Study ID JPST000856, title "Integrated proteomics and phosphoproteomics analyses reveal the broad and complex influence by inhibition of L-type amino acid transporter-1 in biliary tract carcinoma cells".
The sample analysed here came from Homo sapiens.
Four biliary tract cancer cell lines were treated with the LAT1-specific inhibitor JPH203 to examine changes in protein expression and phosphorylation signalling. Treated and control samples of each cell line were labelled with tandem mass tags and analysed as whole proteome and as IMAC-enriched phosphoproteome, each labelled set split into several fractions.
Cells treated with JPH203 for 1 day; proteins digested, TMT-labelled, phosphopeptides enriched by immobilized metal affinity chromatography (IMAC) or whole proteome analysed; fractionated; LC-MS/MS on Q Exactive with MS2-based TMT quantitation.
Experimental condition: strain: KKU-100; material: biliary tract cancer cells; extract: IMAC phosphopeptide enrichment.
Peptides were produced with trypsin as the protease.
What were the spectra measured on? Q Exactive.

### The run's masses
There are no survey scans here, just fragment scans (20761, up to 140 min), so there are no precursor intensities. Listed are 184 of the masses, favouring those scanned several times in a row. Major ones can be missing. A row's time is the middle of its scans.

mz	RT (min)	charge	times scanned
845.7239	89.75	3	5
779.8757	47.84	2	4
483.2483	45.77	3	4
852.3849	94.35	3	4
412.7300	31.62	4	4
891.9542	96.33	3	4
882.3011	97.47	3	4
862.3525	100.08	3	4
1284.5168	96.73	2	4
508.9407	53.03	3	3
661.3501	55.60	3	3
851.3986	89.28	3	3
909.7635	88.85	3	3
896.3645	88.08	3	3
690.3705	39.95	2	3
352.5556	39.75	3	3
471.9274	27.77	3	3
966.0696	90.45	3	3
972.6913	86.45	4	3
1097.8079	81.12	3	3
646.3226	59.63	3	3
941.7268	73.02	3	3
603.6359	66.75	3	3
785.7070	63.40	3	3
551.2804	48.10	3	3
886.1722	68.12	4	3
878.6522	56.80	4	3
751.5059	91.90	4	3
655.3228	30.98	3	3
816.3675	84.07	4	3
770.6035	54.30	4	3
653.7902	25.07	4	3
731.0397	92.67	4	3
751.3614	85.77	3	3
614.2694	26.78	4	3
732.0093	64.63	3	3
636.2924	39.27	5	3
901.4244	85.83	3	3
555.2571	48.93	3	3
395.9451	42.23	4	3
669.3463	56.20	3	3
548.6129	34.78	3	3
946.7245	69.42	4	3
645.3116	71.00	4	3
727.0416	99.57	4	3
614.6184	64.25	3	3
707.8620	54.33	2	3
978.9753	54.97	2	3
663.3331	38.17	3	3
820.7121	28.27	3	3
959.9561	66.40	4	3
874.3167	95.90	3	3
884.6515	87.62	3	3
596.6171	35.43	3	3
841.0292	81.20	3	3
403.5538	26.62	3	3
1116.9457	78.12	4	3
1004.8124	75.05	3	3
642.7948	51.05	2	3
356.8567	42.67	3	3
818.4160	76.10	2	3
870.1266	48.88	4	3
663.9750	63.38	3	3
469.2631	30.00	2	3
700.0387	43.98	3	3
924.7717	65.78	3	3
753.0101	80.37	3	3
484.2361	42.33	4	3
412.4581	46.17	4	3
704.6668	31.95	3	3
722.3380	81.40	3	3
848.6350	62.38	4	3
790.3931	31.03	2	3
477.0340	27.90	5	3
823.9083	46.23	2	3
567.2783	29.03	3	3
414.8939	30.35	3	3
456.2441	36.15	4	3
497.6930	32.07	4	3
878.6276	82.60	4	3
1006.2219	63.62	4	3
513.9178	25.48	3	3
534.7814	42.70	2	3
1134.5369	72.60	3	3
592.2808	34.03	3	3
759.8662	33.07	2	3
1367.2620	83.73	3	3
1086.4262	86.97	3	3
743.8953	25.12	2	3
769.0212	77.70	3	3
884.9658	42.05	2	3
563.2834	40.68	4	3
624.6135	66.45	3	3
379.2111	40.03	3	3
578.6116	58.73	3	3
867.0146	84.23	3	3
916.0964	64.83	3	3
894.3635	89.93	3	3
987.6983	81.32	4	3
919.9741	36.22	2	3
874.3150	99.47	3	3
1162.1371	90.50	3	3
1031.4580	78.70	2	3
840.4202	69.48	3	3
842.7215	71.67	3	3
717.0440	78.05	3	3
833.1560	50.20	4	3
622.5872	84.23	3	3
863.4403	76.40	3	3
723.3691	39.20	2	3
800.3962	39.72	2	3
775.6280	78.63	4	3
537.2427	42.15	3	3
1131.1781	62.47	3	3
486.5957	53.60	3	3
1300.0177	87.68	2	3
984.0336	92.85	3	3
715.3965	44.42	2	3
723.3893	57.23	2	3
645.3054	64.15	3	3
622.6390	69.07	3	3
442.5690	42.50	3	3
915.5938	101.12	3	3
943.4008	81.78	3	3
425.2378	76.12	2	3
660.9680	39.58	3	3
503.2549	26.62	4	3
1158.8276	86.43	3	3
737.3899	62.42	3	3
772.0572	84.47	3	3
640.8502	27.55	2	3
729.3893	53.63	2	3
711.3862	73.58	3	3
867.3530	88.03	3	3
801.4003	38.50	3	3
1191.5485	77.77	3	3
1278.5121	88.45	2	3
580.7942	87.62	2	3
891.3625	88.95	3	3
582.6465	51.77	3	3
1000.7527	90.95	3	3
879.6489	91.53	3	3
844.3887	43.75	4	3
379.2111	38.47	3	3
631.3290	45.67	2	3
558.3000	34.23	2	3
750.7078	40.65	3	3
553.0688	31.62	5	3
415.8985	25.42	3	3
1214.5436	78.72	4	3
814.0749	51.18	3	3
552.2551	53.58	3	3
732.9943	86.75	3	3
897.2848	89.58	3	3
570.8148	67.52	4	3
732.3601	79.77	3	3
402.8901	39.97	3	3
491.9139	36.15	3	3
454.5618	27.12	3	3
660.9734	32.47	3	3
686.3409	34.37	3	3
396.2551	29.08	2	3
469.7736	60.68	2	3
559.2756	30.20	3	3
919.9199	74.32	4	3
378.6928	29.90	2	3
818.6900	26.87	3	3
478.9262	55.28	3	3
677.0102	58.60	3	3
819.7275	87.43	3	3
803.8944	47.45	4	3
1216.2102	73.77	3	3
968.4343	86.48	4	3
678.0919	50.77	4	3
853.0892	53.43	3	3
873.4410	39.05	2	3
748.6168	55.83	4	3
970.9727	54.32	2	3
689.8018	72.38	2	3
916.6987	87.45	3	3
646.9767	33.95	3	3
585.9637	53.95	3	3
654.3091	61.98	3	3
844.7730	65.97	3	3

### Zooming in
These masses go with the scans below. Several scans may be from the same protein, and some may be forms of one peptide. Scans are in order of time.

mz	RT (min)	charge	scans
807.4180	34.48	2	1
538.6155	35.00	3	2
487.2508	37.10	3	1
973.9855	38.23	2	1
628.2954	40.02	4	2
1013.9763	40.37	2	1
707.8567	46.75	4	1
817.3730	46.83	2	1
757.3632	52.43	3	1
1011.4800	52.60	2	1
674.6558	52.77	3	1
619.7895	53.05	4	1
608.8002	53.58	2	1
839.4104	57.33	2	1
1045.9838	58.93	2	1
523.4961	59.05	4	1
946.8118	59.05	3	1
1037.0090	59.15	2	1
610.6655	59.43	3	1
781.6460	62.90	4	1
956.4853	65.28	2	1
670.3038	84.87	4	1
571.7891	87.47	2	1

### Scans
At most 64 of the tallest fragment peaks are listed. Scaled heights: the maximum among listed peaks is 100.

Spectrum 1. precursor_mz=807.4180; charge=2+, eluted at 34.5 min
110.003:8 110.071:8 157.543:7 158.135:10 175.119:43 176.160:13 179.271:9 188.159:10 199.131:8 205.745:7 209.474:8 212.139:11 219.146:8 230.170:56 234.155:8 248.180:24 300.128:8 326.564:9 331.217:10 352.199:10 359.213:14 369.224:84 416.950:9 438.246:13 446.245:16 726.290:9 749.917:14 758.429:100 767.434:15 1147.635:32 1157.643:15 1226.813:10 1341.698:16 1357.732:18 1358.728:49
Possible peptides:
1. [+229.1629]-ESTSSK[+229.1629]S[+79.9663]PPR	probable, 90%
Source protein: General transcription factor II-I (GTF2I, P78347)
Matched peaks: 175.119 [y1+]; 369.224 [y3+]; 359.213 [b1+]; 446.245 [b2+]; 352.199 [y3-NH3+]; 438.246 [y4-H3PO4+]; 1157.643 [y9-H3PO4+]; 1147.635 [b7-H3PO4+]; 331.217 [a1+]; 758.429 [precursor-H3PO4++]; 230.170 [intact tag]

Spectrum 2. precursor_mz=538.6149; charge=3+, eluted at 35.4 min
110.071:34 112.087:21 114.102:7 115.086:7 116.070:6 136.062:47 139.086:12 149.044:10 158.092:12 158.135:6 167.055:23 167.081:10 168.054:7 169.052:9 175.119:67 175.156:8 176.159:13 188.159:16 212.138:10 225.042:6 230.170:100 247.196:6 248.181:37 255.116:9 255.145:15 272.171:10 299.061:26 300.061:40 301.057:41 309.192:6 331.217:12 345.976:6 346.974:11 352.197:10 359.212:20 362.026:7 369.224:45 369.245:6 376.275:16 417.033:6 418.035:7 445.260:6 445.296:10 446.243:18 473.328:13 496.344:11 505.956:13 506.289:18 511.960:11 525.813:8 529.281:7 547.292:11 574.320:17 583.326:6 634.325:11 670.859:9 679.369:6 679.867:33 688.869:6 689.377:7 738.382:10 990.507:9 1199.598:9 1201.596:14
Same neutral mass as scan 1, in a different charge state. The peaks in common include scan 1's b1+, b2+, y1+ and y3+.
Possible peptides:
1. [+229.1629]-ESTSSK[+229.1629]S[+79.9663]PPR	probable, 90%
2. [+229.1629]-ESTSS[+79.9663]K[+229.1629]SPPR	outside chance, 5%
Source protein: General transcription factor II-I (GTF2I, P78347)
Matched peaks (first sequence): 175.119 [y1+]; 272.171 [y2+]; 369.224 [y3+]; 359.212 [b1+]; 446.243 [b2+]; 547.292 [b3+]; 634.325 [b4+]; 158.092 [y1-NH3+]; 255.145 [y2-NH3+]; 352.197 [y3-NH3+]; 529.281 [b3-H2O+]; 574.320 [b7-H3PO4++]; 331.217 [a1+]; 505.956 [precursor-H3PO4+++]; 112.087 [imm. R-NH3]; 230.170 [intact tag]; 506.289 [precursor-H3PO4+++ iso1]

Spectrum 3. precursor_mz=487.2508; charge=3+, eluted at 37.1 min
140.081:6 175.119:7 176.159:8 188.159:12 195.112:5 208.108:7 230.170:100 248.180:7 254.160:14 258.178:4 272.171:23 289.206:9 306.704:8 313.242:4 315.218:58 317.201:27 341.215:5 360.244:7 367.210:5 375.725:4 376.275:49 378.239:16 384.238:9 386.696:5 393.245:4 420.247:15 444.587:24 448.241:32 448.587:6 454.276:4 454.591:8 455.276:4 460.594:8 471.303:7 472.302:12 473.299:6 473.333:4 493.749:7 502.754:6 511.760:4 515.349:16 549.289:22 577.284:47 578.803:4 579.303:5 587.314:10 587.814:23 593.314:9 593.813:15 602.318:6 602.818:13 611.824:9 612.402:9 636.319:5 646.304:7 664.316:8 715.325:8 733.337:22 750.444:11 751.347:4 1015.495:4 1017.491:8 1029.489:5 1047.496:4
Possible peptides:
1. [+229.1629]-SMESS[+79.9663]PRK[+229.1629]	secure, 98%
Source protein: Lysine-rich nucleolar protein 1 (KNOP1, Q1ED39)
Matched peaks: 376.275 [y1+]; 315.218 [y3++]; 317.201 [b1+]; 448.241 [b2+]; 577.284 [b3+]; 664.316 [b4+]; 515.349 [y2-NH3+]; 258.178 [y2-NH3++]; 612.402 [y3-NH3+]; 306.704 [y3-NH3++]; 393.245 [y5-H3PO4++]; 646.304 [b4-H2O+]; 733.337 [b5-H3PO4+]; 493.749 [b7-H3PO4++]; 289.206 [a1+]; 420.247 [a2+]; 549.289 [a3+]; 636.319 [a4+]; 454.591 [precursor-H3PO4+++]; 254.160 [int(PR)]; 230.170 [intact tag]

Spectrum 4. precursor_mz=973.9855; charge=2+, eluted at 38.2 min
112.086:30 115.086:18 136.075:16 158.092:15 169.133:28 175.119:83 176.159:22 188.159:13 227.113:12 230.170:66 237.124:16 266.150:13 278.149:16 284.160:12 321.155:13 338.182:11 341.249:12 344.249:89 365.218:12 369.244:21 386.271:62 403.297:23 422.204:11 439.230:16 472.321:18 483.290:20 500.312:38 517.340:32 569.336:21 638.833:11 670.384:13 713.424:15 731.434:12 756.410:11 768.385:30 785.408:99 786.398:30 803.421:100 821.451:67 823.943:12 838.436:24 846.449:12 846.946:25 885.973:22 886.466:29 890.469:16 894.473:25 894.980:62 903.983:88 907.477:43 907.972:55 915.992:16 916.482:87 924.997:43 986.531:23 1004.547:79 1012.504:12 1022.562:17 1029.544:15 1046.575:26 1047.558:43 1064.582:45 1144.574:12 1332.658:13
Possible peptides:
1. [+229.1629]-RNSTDS[+79.9663]RPVSVTYR	probable, 85%
2. [+229.1629]-RNS[+79.9663]TDSRPVSVTYR	outside chance, 5%
Source protein: WD repeat-containing protein 20 (WDR20, Q8TBZ3)
Matched peaks (first sequence): 175.119 [y1+]; 338.182 [y2+]; 439.230 [y3+]; 821.451 [y7+]; 386.271 [b1+]; 500.312 [b2+]; 803.421 [b5+]; 158.092 [y1-NH3+]; 321.155 [y2-NH3+]; 422.204 [y3-NH3+]; 1046.575 [y9-H3PO4+]; 483.290 [b2-NH3+]; 569.336 [b3-H2O+]; 670.384 [b4-H2O+]; 785.408 [b5-H2O+]; 786.398 [b5-NH3+]; 756.410 [b12-H3PO4++]; 472.321 [a2+]; 924.997 [precursor-H3PO4++]; 266.150 [int(PVS-H2O)]; 284.160 [int(PVS)]; 112.086 [imm. R-NH3]; 136.075 [imm. Y]; 230.170 [intact tag]

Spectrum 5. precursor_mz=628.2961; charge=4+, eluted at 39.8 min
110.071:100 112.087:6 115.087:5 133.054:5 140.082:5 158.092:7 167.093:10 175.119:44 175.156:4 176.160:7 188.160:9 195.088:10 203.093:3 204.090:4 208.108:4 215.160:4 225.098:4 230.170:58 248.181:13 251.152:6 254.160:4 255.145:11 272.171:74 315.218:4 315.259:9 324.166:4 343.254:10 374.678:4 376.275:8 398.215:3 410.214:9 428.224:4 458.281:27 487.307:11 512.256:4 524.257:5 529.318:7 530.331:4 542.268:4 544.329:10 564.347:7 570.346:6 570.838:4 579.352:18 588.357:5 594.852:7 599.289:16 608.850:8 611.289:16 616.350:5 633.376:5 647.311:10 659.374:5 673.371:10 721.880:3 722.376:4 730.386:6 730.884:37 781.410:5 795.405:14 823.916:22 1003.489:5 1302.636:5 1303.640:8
Possible peptides:
1. [+229.1629]-IDASK[+229.1629]NEEDEGHSNSS[+79.9663]PR	probable, 90%
2. [+229.1629]-IDASK[+229.1629]NEEDEGHSNS[+79.9663]SPR	outside chance, 5%
Source protein: Heterogeneous nuclear ribonucleoprotein D0 (HNRNPD, Q14103)
Matched peaks (first sequence): 175.119 [y1+]; 272.171 [y2+]; 343.254 [b1+]; 458.281 [b2+]; 529.318 [b3+]; 616.350 [b4+]; 487.307 [b5++]; 544.329 [b6++]; 608.850 [b7++]; 673.371 [b8++]; 730.884 [b9++]; 795.405 [b10++]; 823.916 [b11++]; 158.092 [y1-NH3+]; 254.160 [y2-H2O+]; 255.145 [y2-NH3+]; 428.224 [y4-H3PO4+]; 542.268 [y5-H3PO4+]; 721.880 [b9-H2O++]; 722.376 [b9-NH3++]; 315.259 [a1+]; 588.357 [a4+]; 167.093 [int(GH-CO)]; 195.088 [int(GH)]; 225.098 [int(HS)]; 110.071 [imm. H]; 112.087 [imm. R-NH3]; 230.170 [intact tag]

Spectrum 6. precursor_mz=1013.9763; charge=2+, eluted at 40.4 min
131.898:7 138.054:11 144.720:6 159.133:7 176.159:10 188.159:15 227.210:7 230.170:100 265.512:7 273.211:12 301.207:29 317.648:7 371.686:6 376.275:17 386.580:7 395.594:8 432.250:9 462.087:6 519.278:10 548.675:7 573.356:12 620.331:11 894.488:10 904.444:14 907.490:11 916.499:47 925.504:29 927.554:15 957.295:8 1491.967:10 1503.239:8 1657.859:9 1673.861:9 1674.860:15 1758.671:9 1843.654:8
Possible peptides:
1. [+229.1629]-AMSTSQS[+79.9663]PTRS[+79.9663]QK[+229.1629]	uncertain, 55%
2. [+229.1629]-AMSTSQS[+79.9663]PT[+79.9663]RSQK[+229.1629]	outside chance, 20%
3. [+229.1629]-AMSTS[+79.9663]QSPTRS[+79.9663]QK[+229.1629]	outside chance, 15%
4. [+229.1629]-AMSTS[+79.9663]QSPT[+79.9663]RSQK[+229.1629]	outside chance, 5%
Source protein: Zinc finger protein with KRAB and SCAN domains 8 (ZKSCAN8, Q15776)
Matched peaks (first sequence): 376.275 [y1+]; 301.207 [b1+]; 432.250 [b2+]; 519.278 [b3+]; 620.331 [b4+]; 573.356 [y3-H3PO4+]; 927.554 [y6-H3PO4+]; 904.444 [b7-H3PO4+]; 273.211 [a1+]; 230.170 [intact tag]

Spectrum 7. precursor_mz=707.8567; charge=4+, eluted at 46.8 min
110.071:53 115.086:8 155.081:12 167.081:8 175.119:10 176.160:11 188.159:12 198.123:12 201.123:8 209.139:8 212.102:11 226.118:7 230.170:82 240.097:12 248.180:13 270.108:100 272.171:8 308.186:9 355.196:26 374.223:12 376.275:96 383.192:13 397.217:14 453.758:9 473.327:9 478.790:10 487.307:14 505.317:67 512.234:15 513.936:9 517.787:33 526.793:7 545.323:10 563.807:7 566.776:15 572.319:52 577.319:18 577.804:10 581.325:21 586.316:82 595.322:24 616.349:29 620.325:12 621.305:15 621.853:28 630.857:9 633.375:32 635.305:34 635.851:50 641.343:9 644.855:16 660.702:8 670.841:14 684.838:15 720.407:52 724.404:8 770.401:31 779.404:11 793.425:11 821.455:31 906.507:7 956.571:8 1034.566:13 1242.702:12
Possible peptides:
1. [+229.1629]-SNRHS[+79.9663]IQHVPGDIEQTSQEK[+229.1629]	probable, 95%
2. [+229.1629]-S[+79.9663]NRHSIQHVPGDIEQTSQEK[+229.1629]	outside chance, 5%
Source protein: Rap guanine nucleotide exchange factor 6 (RAPGEF6, Q8TEU7)
Matched peaks (first sequence): 376.275 [y1+]; 505.317 [y2+]; 633.375 [y3+]; 720.407 [y4+]; 821.455 [y5+]; 724.404 [b4+]; 566.776 [b7++]; 635.305 [b8++]; 684.838 [b9++]; 487.307 [y2-H2O+]; 616.349 [y3-NH3+]; 308.186 [y3-H2O++]; 793.425 [b5-H3PO4+]; 397.217 [b5-H3PO4++]; 906.507 [b6-H3PO4+]; 453.758 [b6-H3PO4++]; 1034.566 [b7-H3PO4+]; 517.787 [b7-H3PO4++]; 586.316 [b8-H3PO4++]; 635.851 [b9-H3PO4++]; 770.401 [b12-H3PO4++]; 155.081 [int(PG)]; 270.108 [int(PGD)]; 383.192 [int(PGDI)]; 512.234 [int(PGDIE)]; 110.071 [imm. H]; 230.170 [intact tag]

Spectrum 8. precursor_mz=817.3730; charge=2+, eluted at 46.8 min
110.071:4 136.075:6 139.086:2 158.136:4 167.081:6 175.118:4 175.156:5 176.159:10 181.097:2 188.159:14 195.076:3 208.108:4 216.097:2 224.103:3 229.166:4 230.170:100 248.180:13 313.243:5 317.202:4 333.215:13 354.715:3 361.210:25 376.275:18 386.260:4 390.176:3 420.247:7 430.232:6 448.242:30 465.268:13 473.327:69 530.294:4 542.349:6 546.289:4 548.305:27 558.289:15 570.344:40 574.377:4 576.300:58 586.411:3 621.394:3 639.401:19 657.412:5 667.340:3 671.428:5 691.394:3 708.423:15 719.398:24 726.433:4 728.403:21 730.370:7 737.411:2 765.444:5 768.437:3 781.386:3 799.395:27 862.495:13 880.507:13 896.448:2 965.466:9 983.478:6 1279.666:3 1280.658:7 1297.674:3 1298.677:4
Possible peptides:
1. [+229.1629]-MSQPGS[+79.9663]PS[+79.9663]PK[+229.1629]	secure, 99%
Source protein: Chromodomain-helicase-DNA-binding protein 4 (CHD4, Q14839)
Matched peaks: 376.275 [y1+]; 473.327 [y2+]; 361.210 [b1+]; 448.242 [b2+]; 576.300 [b3+]; 730.370 [b5+]; 542.349 [y3-H3PO4+]; 639.401 [y4-H3PO4+]; 430.232 [b2-H2O+]; 558.289 [b3-H2O+]; 799.395 [b6-H3PO4+]; 896.448 [b7-H3PO4+]; 333.215 [a1+]; 420.247 [a2+]; 548.305 [a3+]; 216.097 [int(SQ)]; 230.170 [intact tag]

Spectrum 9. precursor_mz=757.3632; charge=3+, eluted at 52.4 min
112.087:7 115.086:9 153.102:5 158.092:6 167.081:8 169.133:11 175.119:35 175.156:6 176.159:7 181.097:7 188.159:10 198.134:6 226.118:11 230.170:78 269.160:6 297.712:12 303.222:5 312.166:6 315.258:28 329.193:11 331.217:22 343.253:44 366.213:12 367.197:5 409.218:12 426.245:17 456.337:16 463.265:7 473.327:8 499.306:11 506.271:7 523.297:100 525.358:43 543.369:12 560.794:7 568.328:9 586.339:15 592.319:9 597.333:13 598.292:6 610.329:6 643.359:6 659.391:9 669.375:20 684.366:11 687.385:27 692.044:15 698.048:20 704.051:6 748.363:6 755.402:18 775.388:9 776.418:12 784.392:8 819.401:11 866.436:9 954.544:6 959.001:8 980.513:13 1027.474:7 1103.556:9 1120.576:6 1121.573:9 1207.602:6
Possible peptides:
1. [+229.1629]-IIS[+79.9663]PGSSTPSSTRS[+79.9663]PPPGR	outside chance, 15%
2. [+229.1629]-IIS[+79.9663]PGSSTPS[+79.9663]STRSPPPGR	outside chance, 10%
3. [+229.1629]-IISPGSST[+79.9663]PSSTRS[+79.9663]PPPGR	outside chance, 10%
4. [+229.1629]-IIS[+79.9663]PGSSTPSS[+79.9663]TRSPPPGR	outside chance, 10%
Source protein: Regulation of nuclear pre-mRNA domain-containing protein 2 (RPRD2, Q5VT52), if the peptide is right
Matched peaks (first sequence): 175.119 [y1+]; 329.193 [y3+]; 426.245 [y4+]; 523.297 [y5+]; 343.253 [b1+]; 456.337 [b2+]; 158.092 [y1-NH3+]; 312.166 [y3-NH3+]; 409.218 [y4-NH3+]; 506.271 [y5-NH3+]; 592.319 [y6-H3PO4+]; 1120.576 [y11-H3PO4+]; 560.794 [y11-H3PO4++]; 775.388 [y16-H3PO4++]; 525.358 [b3-H3PO4+]; 954.544 [b8-H3PO4+]; 315.258 [a1+]; 112.087 [imm. R-NH3]; 230.170 [intact tag]

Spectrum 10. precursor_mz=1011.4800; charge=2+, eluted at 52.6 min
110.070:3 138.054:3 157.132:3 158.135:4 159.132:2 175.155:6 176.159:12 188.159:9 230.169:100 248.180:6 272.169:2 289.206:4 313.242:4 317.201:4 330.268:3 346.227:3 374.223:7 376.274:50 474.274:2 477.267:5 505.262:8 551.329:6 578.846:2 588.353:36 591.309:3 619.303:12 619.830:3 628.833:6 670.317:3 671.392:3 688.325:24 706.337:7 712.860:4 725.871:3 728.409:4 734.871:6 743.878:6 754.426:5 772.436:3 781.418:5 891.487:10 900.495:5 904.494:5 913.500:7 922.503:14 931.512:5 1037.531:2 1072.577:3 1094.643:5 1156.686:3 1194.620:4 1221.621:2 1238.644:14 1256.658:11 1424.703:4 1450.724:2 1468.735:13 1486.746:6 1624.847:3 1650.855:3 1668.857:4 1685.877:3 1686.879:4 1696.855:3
Possible peptides:
1. [+229.1629]-SGMNSPLRT[+79.9663]T[+79.9663]PDK[+229.1629]	favoured, 80%
2. [+229.1629]-SGMNS[+79.9663]PLRTT[+79.9663]PDK[+229.1629]	outside chance, 15%
Source protein: Zinc finger protein 148 (ZNF148, Q9UQR1)
Matched peaks (first sequence): 376.274 [y1+]; 588.353 [y3+]; 317.201 [b1+]; 374.223 [b2+]; 505.262 [b3+]; 619.303 [b4+]; 706.337 [b5+]; 1072.577 [b8+]; 474.274 [y2-NH3+]; 671.392 [y4-H3PO4+]; 688.325 [b5-H2O+]; 289.206 [a1+]; 346.227 [a2+]; 477.267 [a3+]; 591.309 [a4+]; 230.169 [intact tag]

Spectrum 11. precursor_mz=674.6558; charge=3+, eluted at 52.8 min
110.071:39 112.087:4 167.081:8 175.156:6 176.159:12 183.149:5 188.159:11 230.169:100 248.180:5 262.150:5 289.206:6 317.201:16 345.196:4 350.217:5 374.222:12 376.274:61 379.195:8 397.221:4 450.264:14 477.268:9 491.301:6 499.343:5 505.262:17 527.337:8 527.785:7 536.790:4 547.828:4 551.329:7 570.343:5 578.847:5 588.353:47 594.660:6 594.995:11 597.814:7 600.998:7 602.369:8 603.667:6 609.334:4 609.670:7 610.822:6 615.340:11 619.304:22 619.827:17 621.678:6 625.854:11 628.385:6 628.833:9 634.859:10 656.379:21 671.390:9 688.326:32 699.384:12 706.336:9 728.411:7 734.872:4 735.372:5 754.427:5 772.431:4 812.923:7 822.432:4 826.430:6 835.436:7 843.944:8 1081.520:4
Possible peptides:
1. [+229.1629]-SGMNS[+79.9663]PLRTT[+79.9663]PDK[+229.1629]	favoured, 65%
2. [+229.1629]-SGMNSPLRT[+79.9663]T[+79.9663]PDK[+229.1629]	outside chance, 30%
Source protein: Zinc finger protein 148 (ZNF148, Q9UQR1)
Matched peaks (first sequence): 376.274 [y1+]; 491.301 [y2+]; 588.353 [y3+]; 317.201 [b1+]; 374.222 [b2+]; 505.262 [b3+]; 619.304 [b4+]; 570.343 [y3-H2O+]; 671.390 [y4-H3PO4+]; 772.431 [y5-H3PO4+]; 688.326 [b5-H3PO4+]; 527.785 [b8-H3PO4++]; 289.206 [a1+]; 477.268 [a3+]; 112.087 [imm. R-NH3]; 230.169 [intact tag]

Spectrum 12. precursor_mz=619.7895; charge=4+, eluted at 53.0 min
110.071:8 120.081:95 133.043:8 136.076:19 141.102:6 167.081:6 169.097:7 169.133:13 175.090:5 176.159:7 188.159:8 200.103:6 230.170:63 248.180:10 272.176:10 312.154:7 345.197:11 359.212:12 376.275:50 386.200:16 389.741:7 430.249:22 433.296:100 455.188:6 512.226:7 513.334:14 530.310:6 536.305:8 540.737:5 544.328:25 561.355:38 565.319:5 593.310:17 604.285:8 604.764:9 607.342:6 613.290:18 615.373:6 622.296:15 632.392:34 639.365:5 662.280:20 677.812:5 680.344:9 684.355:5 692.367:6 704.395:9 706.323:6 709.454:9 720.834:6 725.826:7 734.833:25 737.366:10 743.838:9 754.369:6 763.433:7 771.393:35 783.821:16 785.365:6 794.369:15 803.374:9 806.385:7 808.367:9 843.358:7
Possible peptides:
1. [+229.1629]-DGGRSS[+79.9663]PGGQDEGGFMAQGK[+229.1629]	favoured, 75%
2. [+229.1629]-DGGRS[+79.9663]SPGGQDEGGFMAQGK[+229.1629]	outside chance, 20%
Source protein: Paxillin (PXN, P49023)
Matched peaks (first sequence): 376.275 [y1+]; 433.296 [y2+]; 561.355 [y3+]; 632.392 [y4+]; 763.433 [y5+]; 345.197 [b1+]; 512.226 [b8++]; 540.737 [b9++]; 604.764 [b10++]; 662.280 [b11++]; 783.821 [b14++]; 544.328 [y3-NH3+]; 684.355 [b5-H2O+]; 771.393 [b6-H3PO4+]; 386.200 [b6-H3PO4++]; 613.290 [b11-H3PO4++]; 677.812 [b12-H3PO4++]; 706.323 [b13-H3PO4++]; 734.833 [b14-H3PO4++]; 808.367 [b15-H3PO4++]; 200.103 [int(AQ)]; 455.188 [int(PGGQD)]; 120.081 [imm. F]; 230.170 [intact tag]

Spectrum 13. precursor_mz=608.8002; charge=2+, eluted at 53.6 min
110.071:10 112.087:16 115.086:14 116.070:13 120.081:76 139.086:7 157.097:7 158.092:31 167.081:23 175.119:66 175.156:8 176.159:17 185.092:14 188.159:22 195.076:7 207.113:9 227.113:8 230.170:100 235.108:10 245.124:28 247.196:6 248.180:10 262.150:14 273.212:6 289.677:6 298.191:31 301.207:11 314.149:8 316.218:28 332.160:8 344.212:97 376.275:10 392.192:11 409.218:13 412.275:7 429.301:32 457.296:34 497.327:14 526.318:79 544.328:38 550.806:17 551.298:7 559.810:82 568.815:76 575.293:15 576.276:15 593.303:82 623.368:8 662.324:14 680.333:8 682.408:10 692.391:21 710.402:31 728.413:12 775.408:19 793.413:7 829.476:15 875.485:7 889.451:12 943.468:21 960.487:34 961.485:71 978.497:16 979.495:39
Possible peptides:
1. [+229.1629]-NLS[+79.9663]PSFSR	probable, 95%
Source protein: Lysine-rich nucleolar protein 1 (KNOP1, Q1ED39)
Matched peaks: 175.119 [y1+]; 262.150 [y2+]; 409.218 [y3+]; 593.303 [y5+]; 344.212 [b1+]; 457.296 [b2+]; 158.092 [y1-NH3+]; 245.124 [y2-NH3+]; 392.192 [y3-NH3+]; 575.293 [y5-H2O+]; 576.276 [y5-NH3+]; 662.324 [y6-H3PO4+]; 775.408 [y7-H3PO4+]; 526.318 [b3-H3PO4+]; 623.368 [b4-H3PO4+]; 710.402 [b5-H3PO4+]; 316.218 [a1+]; 429.301 [a2+]; 559.810 [precursor-H3PO4++]; 157.097 [int(PS-CO)]; 167.081 [int(PS-H2O)]; 185.092 [int(PS)]; 207.113 [int(SF-CO)]; 235.108 [int(SF)]; 314.149 [int(PSF-H2O)]; 332.160 [int(PSF)]; 112.087 [imm. R-NH3]; 120.081 [imm. F]; 230.170 [intact tag]

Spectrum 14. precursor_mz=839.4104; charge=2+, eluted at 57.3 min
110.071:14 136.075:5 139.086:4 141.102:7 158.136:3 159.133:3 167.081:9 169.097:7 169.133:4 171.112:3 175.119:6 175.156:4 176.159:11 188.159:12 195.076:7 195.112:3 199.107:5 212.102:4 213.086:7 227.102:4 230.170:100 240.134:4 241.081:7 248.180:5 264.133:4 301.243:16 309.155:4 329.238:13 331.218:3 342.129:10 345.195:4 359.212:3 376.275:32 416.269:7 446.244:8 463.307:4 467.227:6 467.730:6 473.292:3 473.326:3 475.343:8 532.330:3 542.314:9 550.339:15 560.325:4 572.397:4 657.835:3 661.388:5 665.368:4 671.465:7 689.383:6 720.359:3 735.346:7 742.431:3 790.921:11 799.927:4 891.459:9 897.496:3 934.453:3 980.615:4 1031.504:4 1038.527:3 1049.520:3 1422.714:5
Possible peptides:
1. [+229.1629]-VSGS[+79.9663]FPEDSSK[+229.1629]	secure, 99%
Source protein: Syntaxin-7 (STX7, O15400)
Matched peaks: 376.275 [y1+]; 463.307 [y2+]; 550.339 [y3+]; 665.368 [y4+]; 891.459 [y6+]; 1038.527 [y7+]; 329.238 [b1+]; 416.269 [b2+]; 473.292 [b3+]; 532.330 [y3-H2O+]; 542.314 [b4-H3PO4+]; 689.383 [b5-H3PO4+]; 301.243 [a1+]; 342.129 [int(PED)]; 230.170 [intact tag]

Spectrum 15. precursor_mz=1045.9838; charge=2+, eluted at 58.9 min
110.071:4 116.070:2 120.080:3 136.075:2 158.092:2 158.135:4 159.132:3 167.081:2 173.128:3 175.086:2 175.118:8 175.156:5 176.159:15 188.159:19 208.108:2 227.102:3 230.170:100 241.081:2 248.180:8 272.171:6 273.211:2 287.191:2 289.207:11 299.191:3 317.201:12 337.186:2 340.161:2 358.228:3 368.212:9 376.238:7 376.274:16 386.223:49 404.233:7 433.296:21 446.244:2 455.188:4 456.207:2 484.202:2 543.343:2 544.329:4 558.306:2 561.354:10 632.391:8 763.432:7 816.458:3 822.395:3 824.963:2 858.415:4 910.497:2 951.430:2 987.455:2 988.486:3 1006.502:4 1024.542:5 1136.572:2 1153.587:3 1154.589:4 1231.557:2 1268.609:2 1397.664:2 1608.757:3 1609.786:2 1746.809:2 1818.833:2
Possible peptides:
1. [+229.1629]-SS[+79.9663]PGGQDEGGFMAQGK[+229.1629]	secure, 98%
Source protein: Paxillin (PXN, P49023)
Matched peaks: 376.274 [y1+]; 433.296 [y2+]; 561.354 [y3+]; 632.391 [y4+]; 763.432 [y5+]; 910.497 [y6+]; 1024.542 [y8+]; 1153.587 [y9+]; 1268.609 [y10+]; 317.201 [b1+]; 484.202 [b2+]; 543.343 [y3-H2O+]; 544.329 [y3-NH3+]; 386.223 [b2-H3PO4+]; 289.207 [a1+]; 456.207 [a2+]; 340.161 [int(PGGQ)]; 455.188 [int(PGGQD)]; 120.080 [imm. F]; 230.170 [intact tag]

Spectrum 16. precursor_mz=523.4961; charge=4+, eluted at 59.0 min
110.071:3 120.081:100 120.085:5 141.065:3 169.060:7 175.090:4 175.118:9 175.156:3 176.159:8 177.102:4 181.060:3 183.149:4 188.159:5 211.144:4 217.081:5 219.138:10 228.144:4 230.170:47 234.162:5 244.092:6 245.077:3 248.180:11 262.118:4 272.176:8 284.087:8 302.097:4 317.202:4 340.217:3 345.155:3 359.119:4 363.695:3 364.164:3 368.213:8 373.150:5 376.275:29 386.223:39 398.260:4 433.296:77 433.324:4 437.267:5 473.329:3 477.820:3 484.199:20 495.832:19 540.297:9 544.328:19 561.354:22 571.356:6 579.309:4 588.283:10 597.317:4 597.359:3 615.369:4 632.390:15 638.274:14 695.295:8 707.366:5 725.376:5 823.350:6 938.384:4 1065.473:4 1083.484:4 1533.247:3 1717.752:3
The same neutral mass as scan 15, in a different charge state and at about the same time. Recurring here: that scan's b1+, b2+, y1+, y2+, y3+ and y4+.
Possible peptides:
1. [+229.1629]-SS[+79.9663]PGGQDEGGFMAQGK[+229.1629]	secure, 98%
Source protein: Paxillin (PXN, P49023)
Matched peaks: 376.275 [y1+]; 433.296 [y2+]; 561.354 [y3+]; 632.390 [y4+]; 317.202 [b1+]; 484.199 [b2+]; 638.274 [b4+]; 695.295 [b5+]; 823.350 [b6+]; 938.384 [b7+]; 544.328 [y3-NH3+]; 615.369 [y4-NH3+]; 386.223 [b2-H3PO4+]; 540.297 [b4-H3PO4+]; 597.317 [b5-H3PO4+]; 725.376 [b6-H3PO4+]; 1083.484 [b10-H3PO4+]; 217.081 [int(DE-CO)]; 244.092 [int(QD)]; 245.077 [int(DE)]; 262.118 [int(GGF)]; 284.087 [int(DEG-H2O)]; 302.097 [int(DEG)]; 359.119 [int(DEGG)]; 120.081 [imm. F]; 230.170 [intact tag]

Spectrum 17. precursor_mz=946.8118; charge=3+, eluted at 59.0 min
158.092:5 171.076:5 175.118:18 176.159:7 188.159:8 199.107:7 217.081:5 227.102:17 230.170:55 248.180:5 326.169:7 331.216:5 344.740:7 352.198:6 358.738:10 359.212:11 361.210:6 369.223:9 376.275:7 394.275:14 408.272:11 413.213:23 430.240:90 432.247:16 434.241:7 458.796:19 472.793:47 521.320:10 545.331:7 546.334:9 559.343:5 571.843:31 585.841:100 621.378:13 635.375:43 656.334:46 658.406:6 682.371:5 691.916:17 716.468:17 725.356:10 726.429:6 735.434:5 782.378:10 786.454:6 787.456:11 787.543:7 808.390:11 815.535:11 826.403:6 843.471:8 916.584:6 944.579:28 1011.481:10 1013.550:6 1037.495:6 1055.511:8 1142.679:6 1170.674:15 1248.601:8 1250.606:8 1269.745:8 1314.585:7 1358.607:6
Possible peptides:
1. [+229.1629]-EK[+229.1629]VEPEVLSTDTQTS[+79.9663]PEPGTR	probable, 95%
Source protein: Lysine-specific demethylase 5A (KDM5A, P29375)
Matched peaks: 175.118 [y1+]; 430.240 [y4+]; 656.334 [y6+]; 359.212 [b1+]; 716.468 [b2+]; 358.738 [b2++]; 815.535 [b3+]; 408.272 [b3++]; 944.579 [b4+]; 472.793 [b4++]; 521.320 [b5++]; 1170.674 [b6+]; 585.841 [b6++]; 1269.745 [b7+]; 635.375 [b7++]; 691.916 [b8++]; 735.434 [b9++]; 843.471 [b11++]; 158.092 [y1-NH3+]; 413.213 [y4-NH3+]; 725.356 [y7-H3PO4+]; 826.403 [y8-H3PO4+]; 1055.511 [y10-H3PO4+]; 1358.607 [y13-H3PO4+]; 726.429 [b9-H2O++]; 331.216 [a1+]; 787.543 [a3+]; 916.584 [a4+]; 1142.679 [a6+]; 199.107 [int(EP-CO)]; 217.081 [int(TD)]; 227.102 [int(EP)]; 326.169 [int(VEP)]; 230.170 [intact tag]

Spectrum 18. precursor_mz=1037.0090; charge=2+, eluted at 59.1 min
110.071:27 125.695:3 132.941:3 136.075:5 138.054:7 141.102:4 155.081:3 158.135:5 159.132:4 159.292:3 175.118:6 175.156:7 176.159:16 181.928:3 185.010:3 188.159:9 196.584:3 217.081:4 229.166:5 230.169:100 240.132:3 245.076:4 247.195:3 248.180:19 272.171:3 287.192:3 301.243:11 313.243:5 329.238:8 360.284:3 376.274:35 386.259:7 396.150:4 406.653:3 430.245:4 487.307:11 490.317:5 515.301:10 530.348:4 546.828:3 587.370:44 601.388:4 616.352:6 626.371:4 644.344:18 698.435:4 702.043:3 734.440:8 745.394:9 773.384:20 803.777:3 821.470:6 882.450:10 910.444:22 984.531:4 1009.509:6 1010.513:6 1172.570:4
Possible peptides:
1. [+229.1629]-VGEEEHVY[+79.9663]SFPNK[+229.1629]	favoured, 80%
2. [+229.1629]-VGEEEHVYS[+79.9663]FPNK[+229.1629]	outside chance, 20%
Source protein: Paxillin (PXN, P49023)
Matched peaks (first sequence): 376.274 [y1+]; 490.317 [y2+]; 587.370 [y3+]; 734.440 [y4+]; 821.470 [y5+]; 329.238 [b1+]; 386.259 [b2+]; 515.301 [b3+]; 644.344 [b4+]; 773.384 [b5+]; 910.444 [b6+]; 1009.509 [b7+]; 301.243 [a1+]; 487.307 [a3+]; 616.352 [a4+]; 745.394 [a5+]; 882.450 [a6+]; 396.150 [int(EEH)]; 110.071 [imm. H]; 136.075 [imm. Y]; 230.169 [intact tag]; 1010.513 [b7+ iso1]

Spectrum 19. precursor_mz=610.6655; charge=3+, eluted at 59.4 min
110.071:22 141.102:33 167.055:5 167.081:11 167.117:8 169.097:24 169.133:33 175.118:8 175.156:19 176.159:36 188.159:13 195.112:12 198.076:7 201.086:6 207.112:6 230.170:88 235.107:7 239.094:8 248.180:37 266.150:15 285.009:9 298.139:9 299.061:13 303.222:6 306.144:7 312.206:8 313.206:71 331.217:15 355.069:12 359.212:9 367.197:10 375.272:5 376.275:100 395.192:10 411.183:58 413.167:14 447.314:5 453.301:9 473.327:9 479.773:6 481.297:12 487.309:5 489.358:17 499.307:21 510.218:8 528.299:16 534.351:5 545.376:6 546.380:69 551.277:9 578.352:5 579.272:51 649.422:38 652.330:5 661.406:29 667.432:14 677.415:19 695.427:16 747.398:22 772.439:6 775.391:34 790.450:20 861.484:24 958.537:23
Possible peptides:
1. [+229.1629]-T[+79.9663]PAPVPPAEDGIK[+229.1629]	secure, 99%
Source protein: Chromodomain-helicase-DNA-binding protein 4 (CHD4, Q14839)
Matched peaks: 376.275 [y1+]; 489.358 [y2+]; 546.380 [y3+]; 661.406 [y4+]; 790.450 [y5+]; 861.484 [y6+]; 958.537 [y7+]; 479.773 [y7++]; 528.299 [y8++]; 411.183 [b1+]; 579.272 [b3+]; 775.391 [b5+]; 772.439 [y5-H2O+]; 481.297 [b3-H3PO4+]; 578.352 [b4-H3PO4+]; 677.415 [b5-H3PO4+]; 551.277 [a3+]; 747.398 [a5+]; 266.150 [int(PAP)]; 298.139 [int(PAE)]; 395.192 [int(PPAE)]; 413.167 [int(PAED)]; 510.218 [int(PPAED)]; 230.170 [intact tag]

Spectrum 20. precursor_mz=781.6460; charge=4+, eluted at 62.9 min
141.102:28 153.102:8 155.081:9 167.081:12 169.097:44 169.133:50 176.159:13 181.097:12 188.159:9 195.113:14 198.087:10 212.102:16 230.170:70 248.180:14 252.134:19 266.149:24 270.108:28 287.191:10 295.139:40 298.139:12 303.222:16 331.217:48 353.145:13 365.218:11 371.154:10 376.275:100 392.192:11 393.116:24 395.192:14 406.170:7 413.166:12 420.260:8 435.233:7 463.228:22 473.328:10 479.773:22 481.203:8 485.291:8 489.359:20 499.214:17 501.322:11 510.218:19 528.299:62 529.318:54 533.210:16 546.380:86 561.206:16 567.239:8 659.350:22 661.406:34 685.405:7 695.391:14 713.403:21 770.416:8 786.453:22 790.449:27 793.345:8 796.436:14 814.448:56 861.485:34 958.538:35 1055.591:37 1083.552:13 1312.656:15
Compared with scan 19, the neutral mass is about 1293.58 Da heavier. Recurring here: scan 19's y2+, y3+, y4+, y5+, y6+, y7+, y7++ and y8++.
Possible peptides:
1. [+229.1629]-TPTPSTPGDTQPNT[+79.9663]PAPVPPAEDGIK[+229.1629]	probable, 95%
Source protein: Chromodomain-helicase-DNA-binding protein 4 (CHD4, Q14839)
Matched peaks: 376.275 [y1+]; 489.359 [y2+]; 546.380 [y3+]; 661.406 [y4+]; 790.449 [y5+]; 861.485 [y6+]; 958.538 [y7+]; 479.773 [y7++]; 1055.591 [y8+]; 528.299 [y8++]; 331.217 [b1+]; 529.318 [b3+]; 713.403 [b5+]; 814.448 [b6+]; 1083.552 [b9+]; 1312.656 [b11+]; 695.391 [b5-H2O+]; 796.436 [b6-H2O+]; 303.222 [a1+]; 501.322 [a3+]; 685.405 [a5+]; 786.453 [a6+]; 141.102 [int(PA-CO)]; 155.081 [int(PG)]; 169.097 [int(PA)]; 195.113 [int(PP)]; 212.102 [int(PN)]; 266.149 [int(PAP)]; 270.108 [int(PGD)]; 298.139 [int(PAE)]; 365.218 [int(PAPV)]; 371.154 [int(TPGD)]; 393.116 [int(PNT[+79.9663])]; 395.192 [int(PPAE)]; 413.166 [int(PAED)]; 499.214 [int(PGDTQ)]; 510.218 [int(PPAED)]; 561.206 [int(PNT[+79.9663]PA)]; 567.239 [int(PPAEDG)]; 230.170 [intact tag]

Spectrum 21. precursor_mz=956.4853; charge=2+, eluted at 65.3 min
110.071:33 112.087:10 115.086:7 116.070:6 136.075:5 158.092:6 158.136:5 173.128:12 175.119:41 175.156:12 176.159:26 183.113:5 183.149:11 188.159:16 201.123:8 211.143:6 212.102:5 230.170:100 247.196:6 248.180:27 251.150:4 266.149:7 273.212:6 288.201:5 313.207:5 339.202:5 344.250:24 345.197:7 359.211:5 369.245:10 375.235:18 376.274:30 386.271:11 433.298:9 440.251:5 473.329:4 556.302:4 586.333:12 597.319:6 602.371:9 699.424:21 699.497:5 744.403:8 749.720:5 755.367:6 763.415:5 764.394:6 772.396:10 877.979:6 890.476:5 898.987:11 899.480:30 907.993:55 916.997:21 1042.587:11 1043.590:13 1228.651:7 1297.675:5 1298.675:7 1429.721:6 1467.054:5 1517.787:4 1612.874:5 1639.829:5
Possible peptides:
1. [+229.1629]-RMS[+79.9663]GEPIQTVESIR	secure, 99%
Source protein: Regulation of nuclear pre-mRNA domain-containing protein 2 (RPRD2, Q5VT52)
Matched peaks: 175.119 [y1+]; 288.201 [y2+]; 375.235 [y3+]; 1042.587 [y9+]; 1228.651 [y11+]; 386.271 [b1+]; 158.092 [y1-NH3+]; 1297.675 [y12-H3PO4+]; 586.333 [b3-H3PO4+]; 772.396 [b5-H3PO4+]; 112.087 [imm. R-NH3]; 230.170 [intact tag]; 1043.590 [y9+ iso1]; 1298.675 [y12-H3PO4+ iso1]

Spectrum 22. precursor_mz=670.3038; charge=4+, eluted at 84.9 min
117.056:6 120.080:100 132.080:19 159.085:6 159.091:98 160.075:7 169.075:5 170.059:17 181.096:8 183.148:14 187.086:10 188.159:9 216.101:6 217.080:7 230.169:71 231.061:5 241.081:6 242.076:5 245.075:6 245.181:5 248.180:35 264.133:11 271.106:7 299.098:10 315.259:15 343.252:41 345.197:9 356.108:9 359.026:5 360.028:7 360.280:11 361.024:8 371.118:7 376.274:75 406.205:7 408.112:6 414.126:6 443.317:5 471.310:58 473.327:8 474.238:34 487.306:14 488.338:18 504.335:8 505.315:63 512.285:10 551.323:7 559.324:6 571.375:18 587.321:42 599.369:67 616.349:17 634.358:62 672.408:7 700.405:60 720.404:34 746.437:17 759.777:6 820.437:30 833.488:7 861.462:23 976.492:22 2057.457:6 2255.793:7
Possible peptides:
1. [+229.1629]-IQQFDDGGS[+79.9663]DEEDIWEEK[+229.1629]	secure, 99%
Source protein: Serine/threonine-protein phosphatase 6 regulatory subunit 3 (PPP6R3, Q5H9R7)
Matched peaks: 376.274 [y1+]; 505.315 [y2+]; 634.358 [y3+]; 820.437 [y4+]; 343.252 [b1+]; 471.310 [b2+]; 599.369 [b3+]; 746.437 [b4+]; 861.462 [b5+]; 976.492 [b6+]; 487.306 [y2-H2O+]; 616.349 [y3-H2O+]; 315.259 [a1+]; 443.317 [a2+]; 571.375 [a3+]; 217.080 [int(DE-CO)]; 231.061 [int(DD)]; 245.075 [int(DE)]; 120.080 [imm. F]; 159.091 [imm. W]; 230.169 [intact tag]

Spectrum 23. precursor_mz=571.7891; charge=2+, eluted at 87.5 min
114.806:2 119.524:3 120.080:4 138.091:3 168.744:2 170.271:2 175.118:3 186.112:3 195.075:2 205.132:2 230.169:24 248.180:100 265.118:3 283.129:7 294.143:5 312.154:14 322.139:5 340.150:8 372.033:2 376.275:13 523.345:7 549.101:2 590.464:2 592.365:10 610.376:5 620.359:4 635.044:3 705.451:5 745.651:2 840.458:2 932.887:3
Possible peptides: none found

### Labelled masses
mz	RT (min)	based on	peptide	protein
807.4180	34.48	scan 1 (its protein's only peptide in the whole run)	[+229.1629]-ESTSSK[+229.1629]S[+79.9663]PPR	GTF2I (rests on one peptide)
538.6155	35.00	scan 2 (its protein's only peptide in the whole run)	[+229.1629]-ESTSSK[+229.1629]S[+79.9663]PPR (site uncertain)	GTF2I (rests on one peptide)
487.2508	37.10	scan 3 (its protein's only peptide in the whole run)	[+229.1629]-SMESS[+79.9663]PRK[+229.1629]	KNOP1 (rests on one peptide)
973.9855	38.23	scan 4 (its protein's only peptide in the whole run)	[+229.1629]-RNSTDS[+79.9663]RPVSVTYR (site uncertain)	WDR20 (rests on one peptide)
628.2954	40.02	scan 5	[+229.1629]-IDASK[+229.1629]NEEDEGHSNSS[+79.9663]PR (site uncertain)	HNRNPD
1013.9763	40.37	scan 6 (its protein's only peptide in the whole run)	[+229.1629]-AMSTSQS[+79.9663]PTRS[+79.9663]QK[+229.1629] (site uncertain)	ZKSCAN8 (rests on one peptide)
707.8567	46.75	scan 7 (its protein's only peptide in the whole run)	[+229.1629]-SNRHS[+79.9663]IQHVPGDIEQTSQEK[+229.1629] (site uncertain)	RAPGEF6 (rests on one peptide)
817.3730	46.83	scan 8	[+229.1629]-MSQPGS[+79.9663]PS[+79.9663]PK[+229.1629]	CHD4
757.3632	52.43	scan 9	[+229.1629]-IIS[+79.9663]PGSSTPSSTRS[+79.9663]PPPGR (only a guess)	RPRD2, if the peptide is right
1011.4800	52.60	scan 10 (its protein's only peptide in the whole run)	[+229.1629]-SGMNSPLRT[+79.9663]T[+79.9663]PDK[+229.1629] (site uncertain)	ZNF148 (rests on one peptide)
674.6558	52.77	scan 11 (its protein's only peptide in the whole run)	[+229.1629]-SGMNS[+79.9663]PLRTT[+79.9663]PDK[+229.1629] (site uncertain)	ZNF148 (rests on one peptide)
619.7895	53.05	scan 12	[+229.1629]-DGGRSS[+79.9663]PGGQDEGGFMAQGK[+229.1629] (site uncertain)	PXN
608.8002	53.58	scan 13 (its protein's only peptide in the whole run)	[+229.1629]-NLS[+79.9663]PSFSR	KNOP1 (rests on one peptide)
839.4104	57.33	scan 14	[+229.1629]-VSGS[+79.9663]FPEDSSK[+229.1629]	STX7
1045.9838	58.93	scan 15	[+229.1629]-SS[+79.9663]PGGQDEGGFMAQGK[+229.1629]	PXN
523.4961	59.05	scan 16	[+229.1629]-SS[+79.9663]PGGQDEGGFMAQGK[+229.1629]	PXN
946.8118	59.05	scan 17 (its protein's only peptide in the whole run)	[+229.1629]-EK[+229.1629]VEPEVLSTDTQTS[+79.9663]PEPGTR	KDM5A (rests on one peptide)
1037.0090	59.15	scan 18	[+229.1629]-VGEEEHVY[+79.9663]SFPNK[+229.1629] (site uncertain)	PXN
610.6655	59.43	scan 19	[+229.1629]-T[+79.9663]PAPVPPAEDGIK[+229.1629]	CHD4
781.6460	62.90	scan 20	[+229.1629]-TPTPSTPGDTQPNT[+79.9663]PAPVPPAEDGIK[+229.1629]	CHD4
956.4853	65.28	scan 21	[+229.1629]-RMS[+79.9663]GEPIQTVESIR	RPRD2
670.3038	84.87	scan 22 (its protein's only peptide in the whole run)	[+229.1629]-IQQFDDGGS[+79.9663]DEEDIWEEK[+229.1629]	PPP6R3 (rests on one peptide)
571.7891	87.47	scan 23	unassigned	-

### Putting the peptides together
- Scans 3 and 13: 2 peptides of Lysine-rich nucleolar protein 1 (KNOP1, Q1ED39). These scans cover residues 234-241 and 385-392 of its 458 residues.
- Scans 8, 19 and 20: 3 peptides of Chromodomain-helicase-DNA-binding protein 4 (CHD4, Q14839). These scans cover residues 1530-1565 of its 1912 residues.
- Scans 12, 15, 16 and 18: 3 peptides of Paxillin (PXN, P49023). These scans cover residues 111-123 and 298-317 of its 591 residues.